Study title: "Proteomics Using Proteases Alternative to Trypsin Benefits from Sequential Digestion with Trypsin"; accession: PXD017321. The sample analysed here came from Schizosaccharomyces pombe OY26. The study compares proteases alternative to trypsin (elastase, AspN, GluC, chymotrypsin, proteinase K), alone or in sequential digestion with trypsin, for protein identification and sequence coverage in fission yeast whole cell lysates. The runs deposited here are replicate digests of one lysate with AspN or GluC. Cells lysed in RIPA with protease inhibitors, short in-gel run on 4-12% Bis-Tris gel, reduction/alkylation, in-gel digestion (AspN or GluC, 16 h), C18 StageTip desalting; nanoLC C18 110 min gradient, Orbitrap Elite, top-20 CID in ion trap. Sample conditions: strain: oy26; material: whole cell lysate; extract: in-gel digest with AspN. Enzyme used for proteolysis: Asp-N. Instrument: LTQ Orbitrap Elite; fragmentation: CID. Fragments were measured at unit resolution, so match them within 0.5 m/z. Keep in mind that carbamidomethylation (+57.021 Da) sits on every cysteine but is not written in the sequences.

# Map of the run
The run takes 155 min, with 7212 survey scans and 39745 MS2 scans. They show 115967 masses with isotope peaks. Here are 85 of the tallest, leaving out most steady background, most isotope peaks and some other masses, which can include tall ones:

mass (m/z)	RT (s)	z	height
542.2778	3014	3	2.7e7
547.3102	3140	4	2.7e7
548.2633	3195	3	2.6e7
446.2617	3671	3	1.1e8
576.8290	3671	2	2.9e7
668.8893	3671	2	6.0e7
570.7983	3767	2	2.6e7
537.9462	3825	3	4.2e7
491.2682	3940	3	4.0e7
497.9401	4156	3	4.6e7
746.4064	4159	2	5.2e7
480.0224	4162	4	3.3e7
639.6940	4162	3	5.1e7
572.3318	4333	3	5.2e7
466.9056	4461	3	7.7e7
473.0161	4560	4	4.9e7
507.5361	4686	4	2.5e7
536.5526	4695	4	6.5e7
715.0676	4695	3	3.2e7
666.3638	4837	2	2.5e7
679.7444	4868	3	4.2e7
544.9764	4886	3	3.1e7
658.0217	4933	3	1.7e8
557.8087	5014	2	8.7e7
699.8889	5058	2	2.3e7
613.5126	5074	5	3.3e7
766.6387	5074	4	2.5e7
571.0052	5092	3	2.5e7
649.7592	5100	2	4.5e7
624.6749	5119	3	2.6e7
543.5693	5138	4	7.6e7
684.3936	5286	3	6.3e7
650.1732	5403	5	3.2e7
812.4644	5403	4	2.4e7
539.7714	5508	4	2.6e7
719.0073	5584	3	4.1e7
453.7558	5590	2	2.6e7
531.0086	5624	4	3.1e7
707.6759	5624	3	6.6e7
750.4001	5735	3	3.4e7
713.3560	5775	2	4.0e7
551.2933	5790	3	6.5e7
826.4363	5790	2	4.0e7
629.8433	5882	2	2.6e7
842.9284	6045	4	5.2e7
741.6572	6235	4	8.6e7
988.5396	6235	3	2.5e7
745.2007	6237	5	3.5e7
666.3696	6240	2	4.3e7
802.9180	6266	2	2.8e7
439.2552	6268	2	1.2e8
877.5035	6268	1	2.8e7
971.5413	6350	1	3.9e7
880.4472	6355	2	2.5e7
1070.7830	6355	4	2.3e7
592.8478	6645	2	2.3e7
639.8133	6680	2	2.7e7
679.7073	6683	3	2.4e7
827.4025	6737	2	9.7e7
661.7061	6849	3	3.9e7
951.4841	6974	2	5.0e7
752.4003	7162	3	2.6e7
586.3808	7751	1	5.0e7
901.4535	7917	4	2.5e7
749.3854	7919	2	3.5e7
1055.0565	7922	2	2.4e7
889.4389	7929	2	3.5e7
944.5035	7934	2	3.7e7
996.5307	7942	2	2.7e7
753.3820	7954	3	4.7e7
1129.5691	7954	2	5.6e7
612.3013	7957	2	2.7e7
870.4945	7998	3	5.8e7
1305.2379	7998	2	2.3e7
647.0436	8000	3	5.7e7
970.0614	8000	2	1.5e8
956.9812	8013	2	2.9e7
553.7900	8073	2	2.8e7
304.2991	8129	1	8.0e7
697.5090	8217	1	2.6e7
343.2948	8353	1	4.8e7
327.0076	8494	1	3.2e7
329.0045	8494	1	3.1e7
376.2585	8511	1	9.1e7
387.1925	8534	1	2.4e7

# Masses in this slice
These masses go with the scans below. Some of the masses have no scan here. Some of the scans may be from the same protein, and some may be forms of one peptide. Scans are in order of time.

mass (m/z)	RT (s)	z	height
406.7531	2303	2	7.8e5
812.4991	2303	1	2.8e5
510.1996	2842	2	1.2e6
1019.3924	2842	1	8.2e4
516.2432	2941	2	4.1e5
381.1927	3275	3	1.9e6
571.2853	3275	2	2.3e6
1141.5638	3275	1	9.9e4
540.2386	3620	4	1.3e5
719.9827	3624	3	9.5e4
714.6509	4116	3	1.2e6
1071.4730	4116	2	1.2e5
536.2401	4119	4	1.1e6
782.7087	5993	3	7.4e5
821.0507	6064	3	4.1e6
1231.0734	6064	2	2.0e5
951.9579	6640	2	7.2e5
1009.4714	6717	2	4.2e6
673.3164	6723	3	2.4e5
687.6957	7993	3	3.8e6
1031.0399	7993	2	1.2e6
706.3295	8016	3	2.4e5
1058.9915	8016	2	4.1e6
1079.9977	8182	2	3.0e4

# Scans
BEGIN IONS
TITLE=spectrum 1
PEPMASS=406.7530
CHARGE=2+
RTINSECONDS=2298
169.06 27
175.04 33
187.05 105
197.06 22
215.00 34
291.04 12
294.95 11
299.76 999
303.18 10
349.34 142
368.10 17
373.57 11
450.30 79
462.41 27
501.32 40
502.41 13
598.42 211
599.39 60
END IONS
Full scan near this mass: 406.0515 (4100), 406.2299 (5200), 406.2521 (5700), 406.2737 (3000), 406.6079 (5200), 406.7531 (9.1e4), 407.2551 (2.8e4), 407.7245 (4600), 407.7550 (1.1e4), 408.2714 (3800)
Sequence: DVPVVKR, probability 0.95
Matched peaks: 175.04 [y1], 187.05 [a2], 197.06 [b2-H2O], 215.00 [b2], 299.76 [y5(2+)], 303.18 [y2], 349.34 [y6(2+)], 501.32 [y4], 502.41 [y4 isotope], 598.42 [y5], 599.39 [y5 isotope]

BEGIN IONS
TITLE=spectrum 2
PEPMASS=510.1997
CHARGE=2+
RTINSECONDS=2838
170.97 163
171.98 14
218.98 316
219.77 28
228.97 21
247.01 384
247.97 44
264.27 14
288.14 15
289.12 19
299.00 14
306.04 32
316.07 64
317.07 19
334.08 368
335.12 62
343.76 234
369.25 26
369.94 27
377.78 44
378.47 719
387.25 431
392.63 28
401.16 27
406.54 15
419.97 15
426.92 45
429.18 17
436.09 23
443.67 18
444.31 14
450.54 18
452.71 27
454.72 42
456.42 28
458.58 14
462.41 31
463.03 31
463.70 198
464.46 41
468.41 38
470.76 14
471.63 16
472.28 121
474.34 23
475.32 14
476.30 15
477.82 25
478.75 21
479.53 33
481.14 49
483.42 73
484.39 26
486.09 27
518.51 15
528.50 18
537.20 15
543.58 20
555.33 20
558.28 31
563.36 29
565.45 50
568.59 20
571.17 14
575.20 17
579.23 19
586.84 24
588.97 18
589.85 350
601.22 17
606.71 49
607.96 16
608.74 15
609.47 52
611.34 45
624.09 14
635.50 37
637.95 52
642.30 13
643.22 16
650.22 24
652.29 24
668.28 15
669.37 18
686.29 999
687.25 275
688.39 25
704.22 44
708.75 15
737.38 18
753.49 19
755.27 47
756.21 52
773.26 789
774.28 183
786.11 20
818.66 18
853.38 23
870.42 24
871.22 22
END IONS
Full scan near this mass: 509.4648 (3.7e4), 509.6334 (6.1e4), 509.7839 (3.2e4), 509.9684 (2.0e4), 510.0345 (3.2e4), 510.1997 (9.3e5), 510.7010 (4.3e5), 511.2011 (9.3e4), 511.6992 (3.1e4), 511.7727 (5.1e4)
Sequence: DMSPSTHNM, probability 0.98
Matched peaks: 218.98 [a2], 228.97 [b2-H2O], 247.01 [b2], 306.04 [a3], 316.07 [b3-H2O], 334.08 [b3], 343.76 [y6(2+)], 387.25 [y7(2+)], 401.16 [y3], 686.29 [y6], 687.25 [y6 isotope], 755.27 [y7-H2O], 773.26 [y7], 774.28 [y7 isotope], 870.42 [b8]

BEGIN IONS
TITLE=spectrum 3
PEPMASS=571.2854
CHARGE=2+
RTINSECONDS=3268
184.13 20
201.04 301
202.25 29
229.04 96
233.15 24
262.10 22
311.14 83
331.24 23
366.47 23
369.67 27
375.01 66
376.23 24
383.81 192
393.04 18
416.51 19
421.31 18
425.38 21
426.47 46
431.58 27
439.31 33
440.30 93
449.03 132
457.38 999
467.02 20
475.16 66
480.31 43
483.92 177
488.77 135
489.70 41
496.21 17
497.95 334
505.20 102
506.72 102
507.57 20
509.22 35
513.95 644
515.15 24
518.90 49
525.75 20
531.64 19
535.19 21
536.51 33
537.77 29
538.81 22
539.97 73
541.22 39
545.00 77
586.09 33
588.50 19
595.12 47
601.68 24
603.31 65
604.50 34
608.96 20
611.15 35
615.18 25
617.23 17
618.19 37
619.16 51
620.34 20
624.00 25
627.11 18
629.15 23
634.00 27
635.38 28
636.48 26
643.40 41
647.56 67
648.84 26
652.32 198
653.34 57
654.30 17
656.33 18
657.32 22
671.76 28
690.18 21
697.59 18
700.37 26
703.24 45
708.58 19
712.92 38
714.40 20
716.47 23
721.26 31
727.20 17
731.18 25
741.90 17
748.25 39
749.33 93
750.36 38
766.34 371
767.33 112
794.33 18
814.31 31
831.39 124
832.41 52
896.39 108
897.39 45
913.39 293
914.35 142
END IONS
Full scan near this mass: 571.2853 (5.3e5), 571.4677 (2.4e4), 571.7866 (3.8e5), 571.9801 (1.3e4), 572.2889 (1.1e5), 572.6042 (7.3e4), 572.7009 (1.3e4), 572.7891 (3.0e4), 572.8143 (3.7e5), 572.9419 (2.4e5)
Sequence: DIFNGRKYE, probability 0.99
Matched peaks: 201.04 [a2], 229.04 [b2], 311.14 [y2], 383.81 [y6(2+)], 439.31 [y3], 457.38 [y7(2+)], 497.95 [b8(2+)], 513.95 [y8(2+)], 652.32 [y5], 653.34 [y5 isotope], 703.24 [b6], 749.33 [y6-NH3], 750.36 [y6-NH3 isotope], 766.34 [y6], 767.33 [y6 isotope], 831.39 [b7], 832.41 [b7 isotope], 896.39 [y7-NH3], 897.39 [y7-NH3 isotope], 913.39 [y7], 914.35 [y7 isotope]

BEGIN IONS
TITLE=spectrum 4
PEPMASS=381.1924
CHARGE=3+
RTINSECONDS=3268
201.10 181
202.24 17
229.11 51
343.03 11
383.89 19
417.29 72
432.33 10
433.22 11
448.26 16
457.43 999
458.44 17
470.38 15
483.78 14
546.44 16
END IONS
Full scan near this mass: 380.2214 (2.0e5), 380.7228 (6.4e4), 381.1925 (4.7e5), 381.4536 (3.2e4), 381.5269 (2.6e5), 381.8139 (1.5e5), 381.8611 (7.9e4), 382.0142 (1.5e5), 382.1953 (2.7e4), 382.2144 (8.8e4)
Sequence: DIFNGRKYE, probability 0.90
Matched peaks: 201.10 [a2], 229.11 [b2], 457.43 [y7(2+)]

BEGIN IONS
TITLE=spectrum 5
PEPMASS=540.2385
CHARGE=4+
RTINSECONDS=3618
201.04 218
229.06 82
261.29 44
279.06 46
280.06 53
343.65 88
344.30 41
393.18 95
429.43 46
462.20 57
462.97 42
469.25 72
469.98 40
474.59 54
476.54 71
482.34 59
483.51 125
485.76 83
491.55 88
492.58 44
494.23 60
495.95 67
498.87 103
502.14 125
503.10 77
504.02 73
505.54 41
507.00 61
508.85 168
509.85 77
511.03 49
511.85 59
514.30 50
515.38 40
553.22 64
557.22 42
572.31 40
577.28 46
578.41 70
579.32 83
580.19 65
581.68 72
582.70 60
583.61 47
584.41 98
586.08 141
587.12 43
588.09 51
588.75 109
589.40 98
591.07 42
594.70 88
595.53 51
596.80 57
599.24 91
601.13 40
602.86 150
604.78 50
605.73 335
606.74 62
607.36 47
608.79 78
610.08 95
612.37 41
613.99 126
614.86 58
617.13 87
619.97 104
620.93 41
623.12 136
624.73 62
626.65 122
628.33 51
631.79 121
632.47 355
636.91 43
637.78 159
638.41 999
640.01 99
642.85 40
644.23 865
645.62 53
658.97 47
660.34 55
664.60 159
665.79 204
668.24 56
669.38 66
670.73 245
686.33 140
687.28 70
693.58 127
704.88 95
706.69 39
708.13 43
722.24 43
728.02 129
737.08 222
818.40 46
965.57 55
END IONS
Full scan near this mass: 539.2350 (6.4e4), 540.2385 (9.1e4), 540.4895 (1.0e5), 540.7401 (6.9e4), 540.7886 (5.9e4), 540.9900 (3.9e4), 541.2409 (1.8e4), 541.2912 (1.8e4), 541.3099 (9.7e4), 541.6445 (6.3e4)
Sequence: DIFNGRKYEDM(ox)SPSTHNM, probability 0.99
Matched peaks: 201.04 [a2 or y3(2+)], 229.06 [b2], 502.14 [y4], 619.97 [b10(2+)], 632.47 [b16(3+)], 644.23 [y16(3+)], 686.33 [y6], 687.28 [y6 isotope], 693.58 [b11(2+)], 737.08 [b12(2+)]

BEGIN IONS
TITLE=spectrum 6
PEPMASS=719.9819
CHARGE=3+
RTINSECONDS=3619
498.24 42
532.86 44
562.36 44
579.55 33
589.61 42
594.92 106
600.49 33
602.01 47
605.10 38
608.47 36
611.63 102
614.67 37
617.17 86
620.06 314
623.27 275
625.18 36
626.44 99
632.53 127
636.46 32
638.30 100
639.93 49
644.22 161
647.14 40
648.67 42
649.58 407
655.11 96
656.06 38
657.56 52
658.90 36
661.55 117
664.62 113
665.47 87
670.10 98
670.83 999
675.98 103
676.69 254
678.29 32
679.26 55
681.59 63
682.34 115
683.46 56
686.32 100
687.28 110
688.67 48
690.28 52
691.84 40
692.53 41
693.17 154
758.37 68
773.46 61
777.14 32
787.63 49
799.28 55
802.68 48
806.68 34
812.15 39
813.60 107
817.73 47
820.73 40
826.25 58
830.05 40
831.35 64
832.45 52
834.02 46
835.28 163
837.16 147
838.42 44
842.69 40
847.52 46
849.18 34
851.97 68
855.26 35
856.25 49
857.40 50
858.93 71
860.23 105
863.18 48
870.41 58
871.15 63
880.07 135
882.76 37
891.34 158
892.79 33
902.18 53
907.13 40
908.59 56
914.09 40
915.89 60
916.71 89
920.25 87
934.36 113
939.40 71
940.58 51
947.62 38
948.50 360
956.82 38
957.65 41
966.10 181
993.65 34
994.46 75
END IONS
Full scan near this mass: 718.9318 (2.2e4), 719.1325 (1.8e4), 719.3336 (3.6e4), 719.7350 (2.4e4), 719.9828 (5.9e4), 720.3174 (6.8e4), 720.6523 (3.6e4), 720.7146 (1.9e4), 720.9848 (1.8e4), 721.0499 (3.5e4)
The same neutral mass as scan 5, in a different charge state and at about the same time. Shared peaks include that scan's b10(2+), b11(2+), y6 and y16(3+).
Sequence: DIFNGRKYEDM(ox)SPSTHNM, probability 0.98
Matched peaks: 620.06 [b10(2+)], 644.22 [y16(3+)], 686.32 [y6], 693.17 [b11(2+)], 831.35 [b7], 835.28 [y14(2+)], 920.25 [y8], 994.46 [b8]

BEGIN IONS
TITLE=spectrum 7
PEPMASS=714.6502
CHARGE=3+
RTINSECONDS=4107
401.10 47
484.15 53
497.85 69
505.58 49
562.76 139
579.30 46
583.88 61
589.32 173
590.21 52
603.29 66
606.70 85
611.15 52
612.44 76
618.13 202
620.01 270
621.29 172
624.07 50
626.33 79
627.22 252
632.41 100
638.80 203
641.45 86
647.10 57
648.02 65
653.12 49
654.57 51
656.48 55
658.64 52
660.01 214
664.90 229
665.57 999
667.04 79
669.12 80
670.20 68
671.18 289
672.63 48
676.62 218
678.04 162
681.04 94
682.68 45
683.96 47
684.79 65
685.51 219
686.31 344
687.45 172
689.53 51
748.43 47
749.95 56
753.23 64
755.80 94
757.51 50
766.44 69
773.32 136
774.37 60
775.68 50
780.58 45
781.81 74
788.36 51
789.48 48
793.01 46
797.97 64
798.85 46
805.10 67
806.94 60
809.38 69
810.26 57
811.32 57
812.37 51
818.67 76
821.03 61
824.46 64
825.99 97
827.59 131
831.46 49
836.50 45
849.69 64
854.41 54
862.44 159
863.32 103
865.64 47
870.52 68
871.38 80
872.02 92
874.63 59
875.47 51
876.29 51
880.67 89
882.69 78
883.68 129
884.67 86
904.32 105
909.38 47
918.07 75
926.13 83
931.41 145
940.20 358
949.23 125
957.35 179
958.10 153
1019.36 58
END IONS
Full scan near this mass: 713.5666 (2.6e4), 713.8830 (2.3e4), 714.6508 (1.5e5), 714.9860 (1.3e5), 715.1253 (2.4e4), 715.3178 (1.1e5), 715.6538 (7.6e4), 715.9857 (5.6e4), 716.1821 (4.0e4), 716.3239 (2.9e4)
Relative to scan 6, the neutral mass is about 16.00 Da lighter. The peaks in common include scan 6's b7, b10(2+) and y6. Moved by the same mass, divided by the ion's charge: scan 6's b11(2+) to 685.51, y8 to 904.32, y16(3+) to 638.80.
Sequence: DIFNGRKYEDMSPSTHNM, probability 0.99
Matched peaks: 401.10 [y3], 562.76 [b9(2+)], 589.32 [y5], 590.21 [y5 isotope], 620.01 [b10(2+)], 627.22 [b16(3+)], 638.80 [y16(3+)], 676.62 [y17(3+) or b11-H2O(2+)], 685.51 [b11(2+)], 686.31 [y6], 687.45 [y6 isotope], 773.32 [y7], 774.37 [y7 isotope], 831.46 [b7], 871.38 [b15(2+)], 904.32 [y8], 940.20 [b16(2+)], 957.35 [y16(2+)], 1019.36 [y9]

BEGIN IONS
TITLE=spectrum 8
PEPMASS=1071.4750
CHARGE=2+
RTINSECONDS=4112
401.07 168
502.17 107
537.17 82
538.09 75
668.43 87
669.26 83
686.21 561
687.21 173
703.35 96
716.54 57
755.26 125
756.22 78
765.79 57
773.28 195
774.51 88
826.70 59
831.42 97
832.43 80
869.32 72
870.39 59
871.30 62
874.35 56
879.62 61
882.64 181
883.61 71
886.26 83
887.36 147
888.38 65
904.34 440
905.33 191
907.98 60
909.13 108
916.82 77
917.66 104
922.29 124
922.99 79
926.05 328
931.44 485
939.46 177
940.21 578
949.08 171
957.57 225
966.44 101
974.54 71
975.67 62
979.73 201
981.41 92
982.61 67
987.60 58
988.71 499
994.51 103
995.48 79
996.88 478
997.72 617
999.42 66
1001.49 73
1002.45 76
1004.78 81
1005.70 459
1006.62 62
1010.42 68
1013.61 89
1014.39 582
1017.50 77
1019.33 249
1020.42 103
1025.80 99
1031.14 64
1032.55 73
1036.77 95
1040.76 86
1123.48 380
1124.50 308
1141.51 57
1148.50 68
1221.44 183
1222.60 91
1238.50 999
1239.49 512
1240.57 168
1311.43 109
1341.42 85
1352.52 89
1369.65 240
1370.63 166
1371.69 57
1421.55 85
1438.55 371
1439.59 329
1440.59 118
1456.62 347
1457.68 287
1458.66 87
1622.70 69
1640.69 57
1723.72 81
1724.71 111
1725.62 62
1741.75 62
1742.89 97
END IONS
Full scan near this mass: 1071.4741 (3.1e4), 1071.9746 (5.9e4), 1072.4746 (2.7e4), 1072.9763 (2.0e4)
Same neutral mass as scan 7, at another charge and at about the same time. Recurring here: that scan's b7, y3, y6, y7, y8, y9 and y16(2+).
Sequence: DIFNGRKYEDMSPSTHNM, probability 0.99
Matched peaks: 401.07 [y3], 502.17 [y4], 686.21 [y6], 687.21 [y6 isotope], 703.35 [b6], 755.26 [y7-H2O], 773.28 [y7], 831.42 [b7], 886.26 [y8-H2O], 887.36 [y8-NH3], 888.38 [y8-NH3 isotope], 904.34 [y8], 905.33 [y8 isotope], 957.57 [y16(2+)], 966.44 [a8], 994.51 [b8], 995.48 [b8 isotope], 996.88 [b17(2+)], 1001.49 [y9-H2O], 1002.45 [y9-NH3], 1014.39 [y17(2+)], 1019.33 [y9], 1020.42 [y9 isotope], 1123.48 [b9], 1124.50 [b9 isotope], 1148.50 [y10], 1221.44 [b10-NH3], 1222.60 [b10-NH3 isotope], 1238.50 [b10], 1239.49 [b10 isotope], 1311.43 [y11], 1352.52 [b11-NH3], 1369.65 [b11], 1370.63 [b11 isotope], 1421.55 [y12-H2O], 1438.55 [b12-H2O], 1439.59 [y12], 1440.59 [y12 isotope], 1456.62 [b12], 1457.68 [b12 isotope], 1622.70 [b14-H2O], 1640.69 [b14], 1723.72 [b15-H2O], 1724.71 [b15-NH3], 1725.62 [b15-NH3 isotope], 1741.75 [b15]

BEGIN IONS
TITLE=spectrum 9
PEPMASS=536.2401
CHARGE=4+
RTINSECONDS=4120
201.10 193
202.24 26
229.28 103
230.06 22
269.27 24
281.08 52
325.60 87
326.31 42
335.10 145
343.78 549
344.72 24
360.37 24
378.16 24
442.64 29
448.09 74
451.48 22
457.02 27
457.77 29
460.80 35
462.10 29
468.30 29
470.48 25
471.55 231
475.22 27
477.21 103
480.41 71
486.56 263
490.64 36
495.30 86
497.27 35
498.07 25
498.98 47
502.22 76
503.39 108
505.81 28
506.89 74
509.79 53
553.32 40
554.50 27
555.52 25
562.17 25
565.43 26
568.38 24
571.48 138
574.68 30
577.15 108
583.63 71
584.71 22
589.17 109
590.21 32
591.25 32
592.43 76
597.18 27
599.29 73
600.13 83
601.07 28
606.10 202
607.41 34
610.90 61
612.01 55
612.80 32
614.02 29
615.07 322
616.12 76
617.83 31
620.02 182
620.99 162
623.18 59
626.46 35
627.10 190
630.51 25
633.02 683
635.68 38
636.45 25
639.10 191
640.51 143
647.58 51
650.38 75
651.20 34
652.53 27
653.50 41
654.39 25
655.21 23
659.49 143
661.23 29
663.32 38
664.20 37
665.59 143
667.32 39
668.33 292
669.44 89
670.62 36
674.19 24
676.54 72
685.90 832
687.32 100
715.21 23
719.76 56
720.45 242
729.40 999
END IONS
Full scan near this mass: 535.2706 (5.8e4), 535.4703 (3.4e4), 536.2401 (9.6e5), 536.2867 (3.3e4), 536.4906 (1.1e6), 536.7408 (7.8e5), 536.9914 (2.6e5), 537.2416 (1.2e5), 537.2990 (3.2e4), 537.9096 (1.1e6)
The same neutral mass as scan 7, at another charge and at about the same time. Shared peaks include scan 7's b10(2+), b16(3+) and y5.
Sequence: DIFNGRKYEDMSPSTHNM, probability 0.99
Matched peaks: 201.10 [a2 or y3(2+)], 343.78 [y6(2+)], 502.22 [y4], 589.17 [y5], 590.21 [y5 isotope], 620.02 [b10(2+)], 627.10 [b16(3+)]

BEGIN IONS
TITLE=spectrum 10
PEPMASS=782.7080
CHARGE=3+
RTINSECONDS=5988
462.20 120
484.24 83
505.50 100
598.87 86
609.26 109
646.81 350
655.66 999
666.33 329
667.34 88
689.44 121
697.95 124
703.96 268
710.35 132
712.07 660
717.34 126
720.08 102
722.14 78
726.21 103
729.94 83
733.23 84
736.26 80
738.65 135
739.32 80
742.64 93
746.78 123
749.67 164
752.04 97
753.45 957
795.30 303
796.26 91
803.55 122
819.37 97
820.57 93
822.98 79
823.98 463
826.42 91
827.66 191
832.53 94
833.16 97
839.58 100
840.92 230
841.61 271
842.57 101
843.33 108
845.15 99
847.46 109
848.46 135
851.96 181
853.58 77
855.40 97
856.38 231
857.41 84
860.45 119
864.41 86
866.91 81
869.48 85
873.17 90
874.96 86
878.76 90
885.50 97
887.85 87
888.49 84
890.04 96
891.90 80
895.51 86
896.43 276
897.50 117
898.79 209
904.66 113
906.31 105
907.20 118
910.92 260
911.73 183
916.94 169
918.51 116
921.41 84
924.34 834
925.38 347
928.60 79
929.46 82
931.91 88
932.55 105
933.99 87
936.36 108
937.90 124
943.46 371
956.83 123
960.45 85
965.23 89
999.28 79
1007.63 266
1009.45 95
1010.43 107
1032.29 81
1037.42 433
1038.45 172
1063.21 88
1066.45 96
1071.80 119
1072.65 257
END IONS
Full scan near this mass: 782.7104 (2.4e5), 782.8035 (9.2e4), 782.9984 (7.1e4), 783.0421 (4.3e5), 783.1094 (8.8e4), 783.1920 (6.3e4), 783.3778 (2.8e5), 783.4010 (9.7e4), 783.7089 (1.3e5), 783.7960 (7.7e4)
Sequence: DVRLPEGELGNEIEEGFEEGK, probability 0.99
Matched peaks: 462.20 [y4], 484.24 [b4], 609.26 [y5], 655.66 [b12(2+)], 666.33 [y6], 667.34 [y6 isotope], 710.35 [b6], 712.07 [b13(2+)], 795.30 [y7], 796.26 [y7 isotope], 840.92 [b15(2+)], 869.48 [b16(2+)], 896.43 [b8], 897.50 [b8 isotope], 906.31 [y8-H2O], 924.34 [y8], 925.38 [y8 isotope], 931.91 [y17(2+)], 1007.63 [b18(2+)], 1009.45 [b9], 1037.42 [y9], 1038.45 [y9 isotope], 1066.45 [b10 or y19(2+)]

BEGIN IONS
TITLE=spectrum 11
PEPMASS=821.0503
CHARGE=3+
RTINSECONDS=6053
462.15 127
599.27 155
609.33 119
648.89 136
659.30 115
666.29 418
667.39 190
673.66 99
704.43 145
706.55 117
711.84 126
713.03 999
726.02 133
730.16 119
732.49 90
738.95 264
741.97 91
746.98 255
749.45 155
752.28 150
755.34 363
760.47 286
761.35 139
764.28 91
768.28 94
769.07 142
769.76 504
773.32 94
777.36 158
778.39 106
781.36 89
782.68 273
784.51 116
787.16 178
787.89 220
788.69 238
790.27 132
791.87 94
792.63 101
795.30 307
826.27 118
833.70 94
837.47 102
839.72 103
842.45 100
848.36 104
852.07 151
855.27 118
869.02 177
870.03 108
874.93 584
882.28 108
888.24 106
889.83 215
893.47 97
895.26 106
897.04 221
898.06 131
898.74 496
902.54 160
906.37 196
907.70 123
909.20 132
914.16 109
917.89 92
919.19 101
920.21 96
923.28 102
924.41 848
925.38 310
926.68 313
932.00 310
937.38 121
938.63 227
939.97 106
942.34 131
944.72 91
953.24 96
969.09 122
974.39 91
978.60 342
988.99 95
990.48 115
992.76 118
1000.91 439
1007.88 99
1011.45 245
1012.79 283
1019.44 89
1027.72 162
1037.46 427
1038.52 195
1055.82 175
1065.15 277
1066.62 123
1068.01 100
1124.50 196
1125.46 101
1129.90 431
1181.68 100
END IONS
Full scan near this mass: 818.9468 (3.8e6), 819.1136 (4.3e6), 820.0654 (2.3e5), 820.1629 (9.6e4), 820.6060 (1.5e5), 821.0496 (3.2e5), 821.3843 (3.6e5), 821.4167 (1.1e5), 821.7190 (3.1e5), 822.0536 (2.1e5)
Against scan 10, the neutral mass is about 115.03 Da heavier. The peaks in common include scan 10's y4, y5, y6, y7, y8, y9 and y17(2+). Moved by the same mass, divided by the ion's charge: that scan's b4 to 599.27 (b5 here), b8 to 1011.45 (b9 here), b9 to 1124.50 (b10 here), b12(2+) to 713.03 (b13(2+) here), b13(2+) to 769.76 (b14(2+) here).
Sequence: DDVRLPEGELGNEIEEGFEEGK, probability 0.99
Matched peaks: 462.15 [y4], 599.27 [b5], 609.33 [y5], 666.29 [y6], 667.39 [y6 isotope], 713.03 [b13(2+)], 726.02 [y13(2+)], 769.76 [b14(2+)], 795.30 [y7], 898.74 [b16(2+)], 906.37 [y8-H2O], 924.41 [y8], 925.38 [y8 isotope], 926.68 [b17(2+)], 932.00 [y17(2+)], 1000.91 [b18(2+)], 1011.45 [b9], 1019.44 [y9-H2O], 1037.46 [y9], 1038.52 [y9 isotope], 1065.15 [b19(2+)], 1066.62 [y19(2+)], 1124.50 [b10], 1125.46 [b10 isotope], 1129.90 [b20(2+)]

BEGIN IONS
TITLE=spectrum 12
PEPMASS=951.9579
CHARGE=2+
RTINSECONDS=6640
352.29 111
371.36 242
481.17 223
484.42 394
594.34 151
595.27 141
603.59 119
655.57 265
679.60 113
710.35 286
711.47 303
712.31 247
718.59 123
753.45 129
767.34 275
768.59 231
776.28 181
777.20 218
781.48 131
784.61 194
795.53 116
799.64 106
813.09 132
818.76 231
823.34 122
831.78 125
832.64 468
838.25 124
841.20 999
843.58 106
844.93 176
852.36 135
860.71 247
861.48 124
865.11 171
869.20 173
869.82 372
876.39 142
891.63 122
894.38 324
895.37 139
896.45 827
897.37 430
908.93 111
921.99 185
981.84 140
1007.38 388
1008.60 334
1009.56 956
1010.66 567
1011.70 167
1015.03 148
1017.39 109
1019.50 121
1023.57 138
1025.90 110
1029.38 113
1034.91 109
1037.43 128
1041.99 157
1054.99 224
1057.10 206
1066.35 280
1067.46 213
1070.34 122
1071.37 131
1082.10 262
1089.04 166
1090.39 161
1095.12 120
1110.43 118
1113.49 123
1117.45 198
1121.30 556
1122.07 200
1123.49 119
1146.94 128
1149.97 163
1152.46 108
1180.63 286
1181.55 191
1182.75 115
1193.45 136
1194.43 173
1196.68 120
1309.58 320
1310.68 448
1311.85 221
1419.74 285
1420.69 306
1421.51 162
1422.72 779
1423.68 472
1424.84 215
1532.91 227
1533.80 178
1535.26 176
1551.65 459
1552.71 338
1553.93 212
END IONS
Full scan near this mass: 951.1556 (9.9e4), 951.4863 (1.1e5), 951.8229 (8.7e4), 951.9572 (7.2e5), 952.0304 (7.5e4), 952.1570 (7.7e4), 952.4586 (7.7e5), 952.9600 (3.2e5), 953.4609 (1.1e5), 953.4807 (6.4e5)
Compared with scan 10, the neutral mass is about 443.20 Da lighter. Shared peaks include that scan's b4, b6, b8, b9 and b15(2+). Shifted by that mass: that scan's y7 to 352.29 (y3 here), y8 to 481.17 (y4 here), y9 to 594.34 (y5 here).
Sequence: DVRLPEGELGNEIEEGF, probability 0.99
Matched peaks: 352.29 [y3], 371.36 [b3], 481.17 [y4], 484.42 [b4], 594.34 [y5], 710.35 [b6], 767.34 [b7], 841.20 [b15(2+)], 844.93 [y15(2+)], 876.39 [y8-H2O], 894.38 [y8], 895.37 [y8 isotope], 896.45 [b8], 897.37 [b8 isotope], 1007.38 [y9], 1009.56 [b9], 1010.66 [b9 isotope], 1180.63 [b11], 1181.55 [b11 isotope], 1193.45 [y11], 1309.58 [b12], 1419.74 [y13], 1420.69 [y13 isotope], 1422.72 [b13], 1423.68 [b13 isotope], 1532.91 [y14], 1551.65 [b14], 1552.71 [b14 isotope]

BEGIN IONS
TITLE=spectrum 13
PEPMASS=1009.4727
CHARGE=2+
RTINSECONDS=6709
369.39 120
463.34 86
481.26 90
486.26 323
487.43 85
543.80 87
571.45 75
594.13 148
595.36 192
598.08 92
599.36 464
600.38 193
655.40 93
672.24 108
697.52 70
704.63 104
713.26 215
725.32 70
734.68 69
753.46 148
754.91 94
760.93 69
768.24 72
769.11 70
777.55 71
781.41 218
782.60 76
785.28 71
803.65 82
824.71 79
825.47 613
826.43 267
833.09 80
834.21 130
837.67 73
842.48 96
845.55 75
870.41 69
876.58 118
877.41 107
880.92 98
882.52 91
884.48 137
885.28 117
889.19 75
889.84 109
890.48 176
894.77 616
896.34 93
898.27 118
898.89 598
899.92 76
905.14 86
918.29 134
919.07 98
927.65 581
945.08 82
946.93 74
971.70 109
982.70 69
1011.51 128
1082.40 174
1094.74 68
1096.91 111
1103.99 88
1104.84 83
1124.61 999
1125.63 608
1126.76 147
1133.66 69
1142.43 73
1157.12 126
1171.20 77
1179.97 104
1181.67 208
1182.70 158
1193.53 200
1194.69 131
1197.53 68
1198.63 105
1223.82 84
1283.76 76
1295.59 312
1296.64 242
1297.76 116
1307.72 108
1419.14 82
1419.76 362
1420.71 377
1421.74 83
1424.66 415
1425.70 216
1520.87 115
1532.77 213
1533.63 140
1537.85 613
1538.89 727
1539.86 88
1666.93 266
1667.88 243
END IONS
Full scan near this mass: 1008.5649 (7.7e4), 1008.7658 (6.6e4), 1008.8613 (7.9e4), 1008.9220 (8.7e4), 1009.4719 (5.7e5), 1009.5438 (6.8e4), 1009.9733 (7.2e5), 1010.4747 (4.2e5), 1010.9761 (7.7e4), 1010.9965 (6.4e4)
Against scan 12, this peptide measures about 115.03 Da heavier. The peaks in common include that scan's y4, y11, y13 and y14. Moved by the same mass: that scan's b3 to 486.26 (b4 here), b4 to 599.36 (b5 here), b6 to 825.47 (b7 here), b7 to 882.52 (b8 here), b8 to 1011.51 (b9 here).
Sequence: DDVRLPEGELGNEIEEGF, probability 0.99
Matched peaks: 481.26 [y4], 486.26 [b4], 487.43 [b4 isotope], 571.45 [a5], 599.36 [b5], 600.38 [b5 isotope], 825.47 [b7], 826.43 [b7 isotope], 882.52 [b8], 894.77 [y16(2+)], 1011.51 [b9], 1124.61 [b10], 1125.63 [b10 isotope], 1181.67 [b11], 1182.70 [b11 isotope], 1193.53 [y11], 1194.69 [y11 isotope], 1295.59 [b12], 1296.64 [b12 isotope], 1419.76 [y13], 1420.71 [y13 isotope], 1424.66 [b13], 1425.70 [b13 isotope], 1520.87 [b14-NH3], 1532.77 [y14], 1533.63 [y14 isotope], 1537.85 [b14], 1538.89 [b14 isotope], 1666.93 [b15], 1667.88 [b15 isotope]

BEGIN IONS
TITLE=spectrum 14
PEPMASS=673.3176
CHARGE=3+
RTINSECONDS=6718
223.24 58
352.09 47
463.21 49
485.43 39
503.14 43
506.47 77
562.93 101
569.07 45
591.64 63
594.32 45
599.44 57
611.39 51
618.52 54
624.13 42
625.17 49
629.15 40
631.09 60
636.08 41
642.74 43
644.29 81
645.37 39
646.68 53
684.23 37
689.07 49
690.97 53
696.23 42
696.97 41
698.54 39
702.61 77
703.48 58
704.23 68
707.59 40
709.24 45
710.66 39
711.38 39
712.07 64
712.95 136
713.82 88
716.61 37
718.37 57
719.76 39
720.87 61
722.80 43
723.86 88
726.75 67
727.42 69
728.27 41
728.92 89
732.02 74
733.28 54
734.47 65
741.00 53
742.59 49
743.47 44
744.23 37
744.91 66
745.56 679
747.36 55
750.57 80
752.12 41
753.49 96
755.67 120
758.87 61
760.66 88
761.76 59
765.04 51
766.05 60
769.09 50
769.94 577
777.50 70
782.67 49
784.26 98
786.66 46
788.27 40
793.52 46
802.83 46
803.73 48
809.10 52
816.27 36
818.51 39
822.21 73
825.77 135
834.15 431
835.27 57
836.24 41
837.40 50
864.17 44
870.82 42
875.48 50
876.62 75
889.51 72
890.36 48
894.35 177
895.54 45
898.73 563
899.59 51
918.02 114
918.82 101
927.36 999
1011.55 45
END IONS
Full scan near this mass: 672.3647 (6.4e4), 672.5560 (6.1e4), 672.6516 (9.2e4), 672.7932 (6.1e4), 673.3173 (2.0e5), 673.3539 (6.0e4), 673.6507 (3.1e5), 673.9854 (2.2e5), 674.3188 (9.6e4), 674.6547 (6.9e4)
Relative to scan 12, the neutral mass is about 115.03 Da heavier. Recurring here: that scan's y3, y5 and y8. Moved by the same mass, divided by the ion's charge: scan 12's b4 to 599.44 (b5 here), b8 to 1011.55 (b9 here), b15(2+) to 898.73 (b16(2+) here).
Sequence: DDVRLPEGELGNEIEEGF, probability 0.99
Matched peaks: 352.09 [y3], 562.93 [b10(2+)], 594.32 [y5], 599.44 [b5], 712.95 [b13(2+)], 760.66 [b14-H2O(2+)], 834.15 [b15(2+)], 837.40 [y7], 894.35 [y8], 895.54 [y8 isotope], 898.73 [b16(2+)], 918.02 [b17-H2O(2+)], 927.36 [b17(2+)], 1011.55 [b9]

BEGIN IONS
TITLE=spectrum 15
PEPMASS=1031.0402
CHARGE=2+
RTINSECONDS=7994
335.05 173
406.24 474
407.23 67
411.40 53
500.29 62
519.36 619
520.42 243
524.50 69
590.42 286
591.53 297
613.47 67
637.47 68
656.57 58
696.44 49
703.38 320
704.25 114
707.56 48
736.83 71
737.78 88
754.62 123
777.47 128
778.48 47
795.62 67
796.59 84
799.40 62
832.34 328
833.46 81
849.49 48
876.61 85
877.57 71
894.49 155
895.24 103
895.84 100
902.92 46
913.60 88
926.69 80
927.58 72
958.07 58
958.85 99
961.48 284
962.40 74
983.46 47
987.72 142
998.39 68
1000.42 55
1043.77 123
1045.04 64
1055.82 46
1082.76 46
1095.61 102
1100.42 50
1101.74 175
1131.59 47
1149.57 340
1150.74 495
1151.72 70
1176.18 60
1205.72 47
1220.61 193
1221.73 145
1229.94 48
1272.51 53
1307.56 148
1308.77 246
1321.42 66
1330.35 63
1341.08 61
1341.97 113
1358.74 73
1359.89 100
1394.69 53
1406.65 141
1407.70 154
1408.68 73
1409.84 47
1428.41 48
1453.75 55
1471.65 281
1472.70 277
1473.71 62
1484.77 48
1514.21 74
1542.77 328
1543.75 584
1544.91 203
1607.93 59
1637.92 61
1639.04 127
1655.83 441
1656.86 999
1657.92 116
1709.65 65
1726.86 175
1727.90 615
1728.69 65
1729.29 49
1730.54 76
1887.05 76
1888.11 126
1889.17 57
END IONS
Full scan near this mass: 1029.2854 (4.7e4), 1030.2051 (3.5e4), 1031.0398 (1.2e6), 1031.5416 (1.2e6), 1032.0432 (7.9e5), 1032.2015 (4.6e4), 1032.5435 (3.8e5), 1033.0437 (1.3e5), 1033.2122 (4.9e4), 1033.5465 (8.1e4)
Sequence: DLIITVVSAMGEEIALACR, probability 0.99
Matched peaks: 335.05 [y2], 406.24 [y3], 407.23 [y3 isotope], 519.36 [y4], 520.42 [y4 isotope], 590.42 [y5], 637.47 [b6-H2O], 703.38 [y6], 704.25 [y6 isotope], 754.62 [b7], 832.34 [y7], 833.46 [y7 isotope], 894.49 [b9-H2O], 961.48 [y8], 962.40 [y8 isotope], 1000.42 [y9-H2O], 1043.77 [b10], 1082.76 [b11-H2O], 1100.42 [b11], 1131.59 [y10-H2O], 1149.57 [y10], 1220.61 [y11], 1221.73 [y11 isotope], 1307.56 [y12], 1358.74 [b13], 1406.65 [y13], 1407.70 [y13 isotope], 1453.75 [b14-H2O], 1471.65 [b14], 1472.70 [b14 isotope], 1542.77 [b15], 1637.92 [b16-H2O], 1655.83 [b16], 1726.86 [b17], 1887.05 [b18]

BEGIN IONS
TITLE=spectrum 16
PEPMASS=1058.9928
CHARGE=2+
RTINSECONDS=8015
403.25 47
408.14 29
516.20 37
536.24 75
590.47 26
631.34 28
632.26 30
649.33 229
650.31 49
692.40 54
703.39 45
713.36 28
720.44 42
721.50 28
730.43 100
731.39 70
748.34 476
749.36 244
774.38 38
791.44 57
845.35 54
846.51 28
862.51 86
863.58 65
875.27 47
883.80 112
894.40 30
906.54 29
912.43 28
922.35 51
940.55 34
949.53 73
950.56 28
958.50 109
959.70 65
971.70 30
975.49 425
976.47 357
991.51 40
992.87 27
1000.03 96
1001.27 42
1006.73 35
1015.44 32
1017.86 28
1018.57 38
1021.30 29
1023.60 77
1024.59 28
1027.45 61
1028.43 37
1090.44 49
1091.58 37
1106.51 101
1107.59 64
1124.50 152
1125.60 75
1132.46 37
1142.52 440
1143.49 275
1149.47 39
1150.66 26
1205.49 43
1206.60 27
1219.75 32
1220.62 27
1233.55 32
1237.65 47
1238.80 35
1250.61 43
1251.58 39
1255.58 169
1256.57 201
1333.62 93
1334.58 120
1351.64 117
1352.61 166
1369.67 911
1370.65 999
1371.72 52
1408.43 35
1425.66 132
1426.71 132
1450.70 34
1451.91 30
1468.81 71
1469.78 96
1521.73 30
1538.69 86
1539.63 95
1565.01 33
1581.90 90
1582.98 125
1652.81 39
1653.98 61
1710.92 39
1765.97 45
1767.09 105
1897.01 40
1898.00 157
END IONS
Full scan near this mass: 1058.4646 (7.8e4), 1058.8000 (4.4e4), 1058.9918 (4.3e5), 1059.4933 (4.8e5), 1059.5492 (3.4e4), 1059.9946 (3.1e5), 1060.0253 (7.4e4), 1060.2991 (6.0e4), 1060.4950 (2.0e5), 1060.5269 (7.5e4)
Sequence: DEYQLVNIDDGYLNLMTT, probability 0.98
Matched peaks: 408.14 [b3], 536.24 [b4], 631.34 [b5-H2O], 632.26 [b5-NH3], 649.33 [b5], 650.31 [b5 isotope], 692.40 [y6], 720.44 [a6], 730.43 [b6-H2O], 748.34 [b6], 749.36 [b6 isotope], 845.35 [b7-NH3], 846.51 [b7-NH3 isotope], 862.51 [b7], 894.40 [y8-H2O], 912.43 [y8], 958.50 [b8-NH3], 975.49 [b8], 1027.45 [y9], 1028.43 [y9 isotope], 1090.44 [b9], 1091.58 [b9 isotope], 1124.50 [y10-H2O], 1125.60 [y10-H2O isotope], 1142.52 [y10], 1143.49 [y10 isotope], 1205.49 [b10], 1206.60 [b10 isotope], 1237.65 [y11-H2O], 1238.80 [y11-H2O isotope], 1255.58 [y11], 1351.64 [y12-H2O], 1352.61 [y12-NH3], 1369.67 [y12], 1425.66 [b12], 1426.71 [b12 isotope], 1450.70 [y13-H2O], 1468.81 [y13], 1521.73 [b13-NH3], 1538.69 [b13], 1539.63 [b13 isotope], 1581.90 [y14], 1652.81 [b14], 1765.97 [b15], 1897.01 [b16]

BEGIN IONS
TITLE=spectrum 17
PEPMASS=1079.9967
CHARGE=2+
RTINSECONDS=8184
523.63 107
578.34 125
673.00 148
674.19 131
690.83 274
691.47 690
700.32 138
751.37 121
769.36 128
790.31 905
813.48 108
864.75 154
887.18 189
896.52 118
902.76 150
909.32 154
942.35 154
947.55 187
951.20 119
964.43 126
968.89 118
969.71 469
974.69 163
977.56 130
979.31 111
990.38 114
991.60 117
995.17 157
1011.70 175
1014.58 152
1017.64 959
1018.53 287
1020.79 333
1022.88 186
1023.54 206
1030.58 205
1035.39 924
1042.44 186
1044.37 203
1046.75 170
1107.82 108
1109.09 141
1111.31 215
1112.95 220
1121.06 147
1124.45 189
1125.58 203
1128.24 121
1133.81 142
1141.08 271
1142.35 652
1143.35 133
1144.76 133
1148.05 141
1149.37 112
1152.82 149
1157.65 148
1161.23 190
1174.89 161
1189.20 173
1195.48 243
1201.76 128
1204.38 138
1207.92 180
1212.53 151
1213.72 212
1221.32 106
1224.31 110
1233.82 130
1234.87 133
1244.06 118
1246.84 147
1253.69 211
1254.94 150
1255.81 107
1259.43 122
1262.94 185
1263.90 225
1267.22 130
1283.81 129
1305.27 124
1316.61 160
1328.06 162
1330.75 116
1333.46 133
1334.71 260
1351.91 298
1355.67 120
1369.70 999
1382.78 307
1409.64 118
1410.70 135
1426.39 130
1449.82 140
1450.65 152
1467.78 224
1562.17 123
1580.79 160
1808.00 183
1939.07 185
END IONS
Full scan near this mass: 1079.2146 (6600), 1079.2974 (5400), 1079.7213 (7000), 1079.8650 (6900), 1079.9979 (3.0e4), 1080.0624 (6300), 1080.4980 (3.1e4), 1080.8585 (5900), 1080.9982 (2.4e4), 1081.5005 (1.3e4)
Against scan 16, this peptide measures about 42.01 Da heavier. The peaks in common include that scan's y10 and y12. Shifted by that mass: that scan's b4 to 578.34, b5 to 691.47, b6 to 790.31, b8 to 1017.64, b12 to 1467.78.
Sequence: (ac)-DEYQLVNIDDGYLNLMTT, probability 0.90
Matched peaks: 578.34 [b4], 691.47 [b5], 790.31 [b6], 1017.64 [b8], 1018.53 [b8 isotope], 1125.58 [y10-NH3], 1142.35 [y10], 1143.35 [y10 isotope], 1369.70 [y12], 1467.78 [b12], 1580.79 [b13], 1808.00 [b15], 1939.07 [b16]

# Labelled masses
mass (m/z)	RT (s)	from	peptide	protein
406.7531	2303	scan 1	DVPVVKR	tif51b (or a close relative)
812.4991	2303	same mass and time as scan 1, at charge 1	DVPVVKR	tif51b (or a close relative)
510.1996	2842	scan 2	DMSPSTHNM	tif51b (or a close relative)
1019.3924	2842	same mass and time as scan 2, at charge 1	DMSPSTHNM	tif51b (or a close relative)
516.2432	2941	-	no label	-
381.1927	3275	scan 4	DIFNGRKYE	tif51b (or a close relative)
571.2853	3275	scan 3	DIFNGRKYE	tif51b (or a close relative)
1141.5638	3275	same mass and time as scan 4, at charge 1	DIFNGRKYE	tif51b (or a close relative)
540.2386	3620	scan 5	DIFNGRKYEDM(ox)SPSTHNM	tif51b (or a close relative)
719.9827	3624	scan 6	DIFNGRKYEDM(ox)SPSTHNM	tif51b (or a close relative)
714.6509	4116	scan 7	DIFNGRKYEDMSPSTHNM	tif51b (or a close relative)
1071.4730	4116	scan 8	DIFNGRKYEDMSPSTHNM	tif51b (or a close relative)
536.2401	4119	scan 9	DIFNGRKYEDMSPSTHNM	tif51b (or a close relative)
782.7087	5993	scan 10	DVRLPEGELGNEIEEGFEEGK	tif51b
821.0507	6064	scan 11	DDVRLPEGELGNEIEEGFEEGK	tif51b
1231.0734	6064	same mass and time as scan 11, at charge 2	DDVRLPEGELGNEIEEGFEEGK	tif51b
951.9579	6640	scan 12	DVRLPEGELGNEIEEGF	tif51b (or a close relative)
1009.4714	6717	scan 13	DDVRLPEGELGNEIEEGF	tif51b (or a close relative)
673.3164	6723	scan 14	DDVRLPEGELGNEIEEGF	tif51b (or a close relative)
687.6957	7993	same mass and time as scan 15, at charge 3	DLIITVVSAMGEEIALACR	tif51b
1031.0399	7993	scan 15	DLIITVVSAMGEEIALACR	tif51b
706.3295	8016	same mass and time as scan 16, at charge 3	DEYQLVNIDDGYLNLMTT	tif51b (or a close relative)
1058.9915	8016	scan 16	DEYQLVNIDDGYLNLMTT	tif51b (or a close relative)
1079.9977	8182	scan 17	(ac)-DEYQLVNIDDGYLNLMTT	tif51b (or a close relative)

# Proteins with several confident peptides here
- Scans 1, 2, 3, 4, 5, 6, 7, 8, 9, 10, 11, 12, 13, 14, 15, 16 and 17: 10 peptides of Eukaryotic translation initiation factor 5A-2 (tif51b, Q9UST4). These scans cover residues 76-118 and 124-164 of its 169 residues. 7 of the peptides could also come from a close relative.